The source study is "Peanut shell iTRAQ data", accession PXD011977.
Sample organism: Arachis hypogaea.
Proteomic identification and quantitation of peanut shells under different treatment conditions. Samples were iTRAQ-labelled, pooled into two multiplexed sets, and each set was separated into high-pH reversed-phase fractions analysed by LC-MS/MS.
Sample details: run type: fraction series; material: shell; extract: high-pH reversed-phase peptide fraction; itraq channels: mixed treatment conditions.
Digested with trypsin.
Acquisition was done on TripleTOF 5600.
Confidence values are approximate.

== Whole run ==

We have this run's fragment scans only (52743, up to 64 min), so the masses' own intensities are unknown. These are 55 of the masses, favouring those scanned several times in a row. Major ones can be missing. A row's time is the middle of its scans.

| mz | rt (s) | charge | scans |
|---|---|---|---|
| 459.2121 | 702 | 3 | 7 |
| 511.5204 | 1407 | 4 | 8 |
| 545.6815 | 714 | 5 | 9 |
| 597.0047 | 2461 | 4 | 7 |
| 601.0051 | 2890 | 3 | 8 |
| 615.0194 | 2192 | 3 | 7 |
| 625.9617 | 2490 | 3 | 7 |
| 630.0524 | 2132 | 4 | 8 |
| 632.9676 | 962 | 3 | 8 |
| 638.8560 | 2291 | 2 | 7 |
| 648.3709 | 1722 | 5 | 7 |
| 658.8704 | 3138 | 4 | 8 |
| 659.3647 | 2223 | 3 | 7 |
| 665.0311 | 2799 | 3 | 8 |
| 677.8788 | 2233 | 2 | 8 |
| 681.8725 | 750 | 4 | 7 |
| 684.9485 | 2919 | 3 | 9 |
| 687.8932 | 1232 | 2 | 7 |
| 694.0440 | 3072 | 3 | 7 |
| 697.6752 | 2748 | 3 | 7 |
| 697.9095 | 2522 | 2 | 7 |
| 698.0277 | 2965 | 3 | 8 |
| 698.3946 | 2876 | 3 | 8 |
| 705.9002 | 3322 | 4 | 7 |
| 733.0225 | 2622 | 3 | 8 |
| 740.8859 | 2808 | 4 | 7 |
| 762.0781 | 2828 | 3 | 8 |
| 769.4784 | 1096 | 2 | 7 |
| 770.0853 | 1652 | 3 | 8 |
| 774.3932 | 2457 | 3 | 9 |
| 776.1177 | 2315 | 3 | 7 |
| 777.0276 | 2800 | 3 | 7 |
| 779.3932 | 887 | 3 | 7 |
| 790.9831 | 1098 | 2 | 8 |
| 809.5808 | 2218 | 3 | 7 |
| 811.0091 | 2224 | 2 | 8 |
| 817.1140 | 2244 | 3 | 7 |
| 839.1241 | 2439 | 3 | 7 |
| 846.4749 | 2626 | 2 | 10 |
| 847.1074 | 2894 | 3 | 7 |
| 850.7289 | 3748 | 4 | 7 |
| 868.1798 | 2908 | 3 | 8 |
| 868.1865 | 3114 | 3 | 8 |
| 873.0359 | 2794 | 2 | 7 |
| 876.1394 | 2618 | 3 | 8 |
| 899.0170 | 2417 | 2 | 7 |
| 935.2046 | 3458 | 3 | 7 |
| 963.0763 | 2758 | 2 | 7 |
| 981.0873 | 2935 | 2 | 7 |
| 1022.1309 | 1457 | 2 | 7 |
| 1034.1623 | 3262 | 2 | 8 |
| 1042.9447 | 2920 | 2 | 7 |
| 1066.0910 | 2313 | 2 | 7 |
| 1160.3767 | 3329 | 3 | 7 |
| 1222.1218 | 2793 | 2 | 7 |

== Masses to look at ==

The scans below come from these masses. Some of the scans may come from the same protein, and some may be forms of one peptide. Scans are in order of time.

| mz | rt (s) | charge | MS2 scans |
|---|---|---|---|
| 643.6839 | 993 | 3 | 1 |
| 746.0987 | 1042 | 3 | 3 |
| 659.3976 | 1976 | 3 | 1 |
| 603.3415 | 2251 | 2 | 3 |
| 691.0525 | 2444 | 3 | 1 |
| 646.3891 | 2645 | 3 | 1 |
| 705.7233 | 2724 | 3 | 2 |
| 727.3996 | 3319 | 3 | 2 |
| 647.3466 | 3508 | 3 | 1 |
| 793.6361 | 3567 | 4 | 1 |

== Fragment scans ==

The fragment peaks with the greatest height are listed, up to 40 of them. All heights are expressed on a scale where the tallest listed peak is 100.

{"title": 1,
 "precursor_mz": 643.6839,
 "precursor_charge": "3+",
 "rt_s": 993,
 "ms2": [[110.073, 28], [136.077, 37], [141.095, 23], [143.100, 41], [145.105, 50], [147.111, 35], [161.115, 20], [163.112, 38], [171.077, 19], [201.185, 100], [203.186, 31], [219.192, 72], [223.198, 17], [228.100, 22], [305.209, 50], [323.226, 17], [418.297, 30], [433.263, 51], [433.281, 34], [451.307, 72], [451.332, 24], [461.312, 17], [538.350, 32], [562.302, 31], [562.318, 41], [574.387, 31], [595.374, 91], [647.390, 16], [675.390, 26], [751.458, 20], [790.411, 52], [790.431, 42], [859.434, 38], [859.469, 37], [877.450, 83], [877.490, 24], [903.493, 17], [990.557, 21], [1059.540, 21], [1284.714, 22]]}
Matched peaks: 538.350 = y2 | 595.374 = y3 | 751.458 = y5 | 433.263 = b1 | 562.318 = b2 | 675.390 = b3 | 790.431 = b4 | 877.450 = b5 | 990.557 = b6 | 859.434 = b5-18 | 647.390 = a3
Potential peptides:
  (+304.21)-QELDSLSTGVGSK(+304.21)	confident

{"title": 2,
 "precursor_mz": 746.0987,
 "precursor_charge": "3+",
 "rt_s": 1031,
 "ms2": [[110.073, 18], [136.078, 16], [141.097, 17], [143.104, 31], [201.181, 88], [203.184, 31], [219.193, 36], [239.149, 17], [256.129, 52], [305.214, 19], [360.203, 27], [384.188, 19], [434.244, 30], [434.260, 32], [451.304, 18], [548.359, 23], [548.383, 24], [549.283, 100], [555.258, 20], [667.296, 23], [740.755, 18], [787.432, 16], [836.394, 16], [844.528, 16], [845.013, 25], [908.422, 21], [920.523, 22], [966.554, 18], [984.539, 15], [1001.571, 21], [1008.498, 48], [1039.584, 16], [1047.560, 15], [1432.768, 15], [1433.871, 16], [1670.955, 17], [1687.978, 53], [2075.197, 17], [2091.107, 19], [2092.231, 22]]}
Matched peaks: 1687.978 = y11 | 434.260 = b1 | 549.283 = b2 | 1670.955 = y11-17 | 787.432 = b4-17 | 305.214 = tag ion
Potential peptides:
  (+304.21)-EDVRPIFWANRPK(+304.21)	possible

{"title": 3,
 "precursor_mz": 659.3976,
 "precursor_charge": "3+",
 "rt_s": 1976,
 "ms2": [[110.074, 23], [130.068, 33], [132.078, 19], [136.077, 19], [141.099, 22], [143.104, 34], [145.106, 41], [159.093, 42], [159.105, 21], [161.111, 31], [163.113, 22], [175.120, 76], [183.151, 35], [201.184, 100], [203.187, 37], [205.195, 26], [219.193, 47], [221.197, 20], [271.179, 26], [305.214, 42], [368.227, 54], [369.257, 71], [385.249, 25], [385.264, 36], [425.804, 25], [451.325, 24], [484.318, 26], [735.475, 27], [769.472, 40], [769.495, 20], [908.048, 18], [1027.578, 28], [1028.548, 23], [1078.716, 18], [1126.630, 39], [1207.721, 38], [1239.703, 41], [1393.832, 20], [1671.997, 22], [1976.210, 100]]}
Matched peaks: 175.120 = y1 | 385.249 = y3 | 484.318 = y4 | 769.472 = y6 | 1126.630 = y9 | 1239.703 = y10 | 369.257 = b1(2+) | 425.804 = b2(2+) | 1078.716 = b4 | 1393.832 = b6 | 271.179 = y2-17 | 368.227 = y3-17 | 1671.997 = b9-17 | 1976.210 = prec | 159.093 = W immonium | 305.214 = tag ion
Potential peptides:
  (+304.21)-K(+304.21)LVEEWVVPLR	confident

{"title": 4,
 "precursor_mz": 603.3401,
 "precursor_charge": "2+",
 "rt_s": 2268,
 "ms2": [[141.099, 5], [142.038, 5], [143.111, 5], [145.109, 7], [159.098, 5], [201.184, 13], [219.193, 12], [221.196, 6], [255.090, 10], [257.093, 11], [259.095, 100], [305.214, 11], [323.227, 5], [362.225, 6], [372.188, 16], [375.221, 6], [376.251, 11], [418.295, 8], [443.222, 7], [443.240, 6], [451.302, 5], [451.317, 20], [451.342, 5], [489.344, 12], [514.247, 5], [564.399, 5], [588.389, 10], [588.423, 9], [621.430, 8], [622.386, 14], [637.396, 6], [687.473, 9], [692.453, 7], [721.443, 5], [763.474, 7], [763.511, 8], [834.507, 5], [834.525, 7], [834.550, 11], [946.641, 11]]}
Matched peaks: 451.317 = y1 | 564.399 = y2 | 692.453 = y3 | 763.511 = y4 | 834.525 = y5 | 259.095 = b2 | 443.222 = b4 | 514.247 = b5 | 305.214 = tag ion
Potential peptides:
  (+42.01)-ESIAAQLK(+304.21)	confident

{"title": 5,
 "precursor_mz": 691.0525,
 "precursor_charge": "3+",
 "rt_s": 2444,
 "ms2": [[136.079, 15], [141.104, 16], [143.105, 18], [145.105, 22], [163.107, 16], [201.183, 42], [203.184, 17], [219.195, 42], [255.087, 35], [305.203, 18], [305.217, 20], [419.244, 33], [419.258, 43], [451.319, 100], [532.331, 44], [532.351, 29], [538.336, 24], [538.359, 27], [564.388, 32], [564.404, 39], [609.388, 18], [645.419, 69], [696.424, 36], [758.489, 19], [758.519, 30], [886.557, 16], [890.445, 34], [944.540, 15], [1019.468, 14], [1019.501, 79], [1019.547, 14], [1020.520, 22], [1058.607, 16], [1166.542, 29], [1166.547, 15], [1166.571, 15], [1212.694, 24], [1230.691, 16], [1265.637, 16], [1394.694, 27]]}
Matched peaks: 451.319 = y1 | 564.404 = y2 | 419.258 = b1 | 890.445 = b6 | 1019.501 = b7 | 1166.571 = b8 | 1265.637 = b9 | 1394.694 = b10 | 305.217 = tag ion
Potential peptides:
  (+304.21)-NVDGAEEFVEILK(+304.21)	confident

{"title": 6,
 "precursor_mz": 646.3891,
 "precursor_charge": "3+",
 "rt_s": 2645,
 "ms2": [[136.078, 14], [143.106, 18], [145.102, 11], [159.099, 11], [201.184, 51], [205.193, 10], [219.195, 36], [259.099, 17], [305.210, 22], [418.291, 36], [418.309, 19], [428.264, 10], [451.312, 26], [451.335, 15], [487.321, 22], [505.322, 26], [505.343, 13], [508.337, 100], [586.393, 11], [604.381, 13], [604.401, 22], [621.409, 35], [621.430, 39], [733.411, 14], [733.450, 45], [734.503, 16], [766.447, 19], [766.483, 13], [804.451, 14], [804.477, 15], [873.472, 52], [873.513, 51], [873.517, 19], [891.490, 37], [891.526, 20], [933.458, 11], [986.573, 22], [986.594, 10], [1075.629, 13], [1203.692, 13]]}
Matched peaks: 451.312 = y1 | 508.337 = y2 | 621.430 = y3 | 734.503 = y4 | 418.291 = b1 | 505.322 = b2 | 604.401 = b3 | 733.450 = b4 | 804.477 = b5 | 891.526 = b6 | 1075.629 = b8 | 1203.692 = b10 | 487.321 = b2-18 | 586.393 = b3-18 | 873.513 = b6-18 | 986.573 = b7-18 | 305.210 = tag ion
Potential peptides:
  (+304.21)-ISVEASLAGAIIGK(+304.21)	confident

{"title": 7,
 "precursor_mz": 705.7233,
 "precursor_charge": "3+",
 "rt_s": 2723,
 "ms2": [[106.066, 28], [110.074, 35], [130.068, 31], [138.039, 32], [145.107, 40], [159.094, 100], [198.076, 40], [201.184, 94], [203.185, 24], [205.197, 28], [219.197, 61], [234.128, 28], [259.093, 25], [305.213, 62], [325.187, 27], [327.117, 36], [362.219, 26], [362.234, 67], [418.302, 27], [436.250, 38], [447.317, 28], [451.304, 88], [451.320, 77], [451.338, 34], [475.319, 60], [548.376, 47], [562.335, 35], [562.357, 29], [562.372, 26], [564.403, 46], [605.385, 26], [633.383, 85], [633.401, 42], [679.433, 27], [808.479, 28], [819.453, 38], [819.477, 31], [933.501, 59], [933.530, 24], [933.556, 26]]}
Matched peaks: 451.320 = y1 | 564.403 = y2 | 679.433 = y3 | 808.479 = y4 | 362.234 = b1 | 475.319 = b2 | 562.357 = b3 | 633.383 = b4 | 819.477 = b5 | 933.501 = b6 | 447.317 = a2 | 159.094 = W immonium | 305.213 = tag ion
Potential peptides:
  (+304.21)-GISAWNFNLEDLK(+304.21)	confident

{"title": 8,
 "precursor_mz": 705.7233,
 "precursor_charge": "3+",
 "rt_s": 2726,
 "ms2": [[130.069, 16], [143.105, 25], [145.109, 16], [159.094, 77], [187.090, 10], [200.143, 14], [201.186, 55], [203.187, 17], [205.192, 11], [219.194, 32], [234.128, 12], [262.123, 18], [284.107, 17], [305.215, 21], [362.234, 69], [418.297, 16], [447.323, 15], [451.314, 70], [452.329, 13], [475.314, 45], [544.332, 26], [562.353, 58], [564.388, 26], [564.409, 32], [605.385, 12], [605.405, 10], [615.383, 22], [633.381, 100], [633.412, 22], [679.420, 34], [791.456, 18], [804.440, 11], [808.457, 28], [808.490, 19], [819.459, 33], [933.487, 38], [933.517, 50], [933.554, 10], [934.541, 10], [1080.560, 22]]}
The same precursor as scan 7 and at about the same time. Shared peaks include that scan's b2, b3, b4, b5, b6, y1, y2 and y3.
Matched peaks: 451.314 = y1 | 564.409 = y2 | 679.420 = y3 | 808.457 = y4 | 362.234 = b1 | 475.314 = b2 | 562.353 = b3 | 633.381 = b4 | 819.459 = b5 | 933.517 = b6 | 1080.560 = b7 | 791.456 = y4-17 | 544.332 = b3-18 | 615.383 = b4-18 | 447.323 = a2 | 605.385 = a4 | 159.094 = W immonium
Potential peptides:
  (+304.21)-GISAWNFNLEDLK(+304.21)	confident

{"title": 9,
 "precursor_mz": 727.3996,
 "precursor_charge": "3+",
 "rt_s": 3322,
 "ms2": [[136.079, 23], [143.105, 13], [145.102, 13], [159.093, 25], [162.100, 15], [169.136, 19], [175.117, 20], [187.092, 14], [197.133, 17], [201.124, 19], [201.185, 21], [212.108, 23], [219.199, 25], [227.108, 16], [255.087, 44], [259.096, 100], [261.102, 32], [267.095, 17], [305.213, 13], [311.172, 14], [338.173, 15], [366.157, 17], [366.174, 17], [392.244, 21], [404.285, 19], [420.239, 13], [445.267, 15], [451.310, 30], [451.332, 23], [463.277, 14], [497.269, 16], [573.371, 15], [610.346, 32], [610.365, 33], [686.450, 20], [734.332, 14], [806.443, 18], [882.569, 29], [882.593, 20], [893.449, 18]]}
Matched peaks: 175.117 = y1 | 573.371 = y5 | 686.450 = y6 | 882.569 = y8 | 392.244 = b1 | 463.277 = b2 | 610.346 = b3 | 893.449 = b6 | 445.267 = b2-18
Potential peptides:
  (+304.21)-SAFPEGFEEPVIATLLR	confident

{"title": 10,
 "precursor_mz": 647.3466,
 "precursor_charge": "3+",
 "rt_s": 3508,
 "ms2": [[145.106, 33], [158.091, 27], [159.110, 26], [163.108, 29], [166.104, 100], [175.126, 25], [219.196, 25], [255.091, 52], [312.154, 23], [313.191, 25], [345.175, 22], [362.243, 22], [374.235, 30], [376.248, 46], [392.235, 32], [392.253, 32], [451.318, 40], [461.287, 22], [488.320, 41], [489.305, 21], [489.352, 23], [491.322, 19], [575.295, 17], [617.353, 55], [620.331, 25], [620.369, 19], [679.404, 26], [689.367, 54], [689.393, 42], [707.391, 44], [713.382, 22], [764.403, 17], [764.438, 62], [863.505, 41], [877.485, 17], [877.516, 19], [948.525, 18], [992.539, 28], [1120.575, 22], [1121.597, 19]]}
Matched peaks: 488.320 = y4 | 617.353 = y5 | 764.438 = y6 | 863.505 = y7 | 992.539 = y8 | 392.253 = b1 | 491.322 = b2 | 707.391 = b4 | 877.485 = b6 | 948.525 = b7 | 158.091 = y1-17 | 689.367 = b4-18
Potential peptides:
  (+304.21)-SVESLGAEVFESLIR	confident

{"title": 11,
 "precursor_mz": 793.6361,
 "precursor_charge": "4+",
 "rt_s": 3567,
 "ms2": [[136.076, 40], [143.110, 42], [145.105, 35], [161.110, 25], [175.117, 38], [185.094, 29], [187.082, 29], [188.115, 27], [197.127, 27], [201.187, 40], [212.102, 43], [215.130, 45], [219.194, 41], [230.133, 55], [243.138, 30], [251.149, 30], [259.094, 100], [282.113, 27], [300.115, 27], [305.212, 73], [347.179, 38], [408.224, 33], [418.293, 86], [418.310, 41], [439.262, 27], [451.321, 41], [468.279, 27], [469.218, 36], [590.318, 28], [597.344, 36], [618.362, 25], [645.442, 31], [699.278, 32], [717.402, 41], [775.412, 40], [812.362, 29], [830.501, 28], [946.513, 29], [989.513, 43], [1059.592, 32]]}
Matched peaks: no assignments
Potential peptides: no confident match

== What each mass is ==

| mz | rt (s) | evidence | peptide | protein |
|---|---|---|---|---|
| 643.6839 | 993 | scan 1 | (+304.21)-QELDSLSTGVGSK(+304.21) | C3H1-type domain-containing protein (A0A445CL62) |
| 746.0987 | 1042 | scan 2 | (+304.21)-EDVRPIFWANRPK(+304.21) (uncertain) | Methylenetetrahydrofolate reductase (A0A445ETR1), if the peptide is right |
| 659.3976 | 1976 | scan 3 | (+304.21)-K(+304.21)LVEEWVVPLR | Methylenetetrahydrofolate reductase (A0A445ETR1) |
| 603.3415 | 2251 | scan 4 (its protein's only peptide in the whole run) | (+42.01)-ESIAAQLK(+304.21) | Protein kinase domain-containing protein (A0A444ZUD9) (rests on one peptide) |
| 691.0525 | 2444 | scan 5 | (+304.21)-NVDGAEEFVEILK(+304.21) | Pentatricopeptide repeat-containing protein (A0A444ZVI3) |
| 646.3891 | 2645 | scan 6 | (+304.21)-ISVEASLAGAIIGK(+304.21) | C3H1-type domain-containing protein (A0A445CL62) |
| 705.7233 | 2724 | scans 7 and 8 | (+304.21)-GISAWNFNLEDLK(+304.21) | Protein kinase domain-containing protein (A0A444YZ99) |
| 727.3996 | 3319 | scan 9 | (+304.21)-SAFPEGFEEPVIATLLR | Protein kinase domain-containing protein (A0A444YZ99) |
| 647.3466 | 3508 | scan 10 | (+304.21)-SVESLGAEVFESLIR | Pentatricopeptide repeat-containing protein (A0A444ZVI3) |
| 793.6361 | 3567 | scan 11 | unlabelled | - |

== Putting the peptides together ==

- Scans 1 and 6: 2 peptides of C3H1-type domain-containing protein (Ahy_A06g026645, A0A445CL62). These scans cover residues 24-36 and 175-188 of its 295 residues.
- Scans 5 and 10: 2 peptides of Pentatricopeptide repeat-containing protein (Ahy_B03g062805, A0A444ZVI3). These scans cover residues 425-437 and 439-453 of its 490 residues.
- Scans 7, 8 and 9: 2 peptides of Protein kinase domain-containing protein (Ahy_B05g074540, A0A444YZ99). These scans cover residues 105-121 and 359-371 of its 696 residues.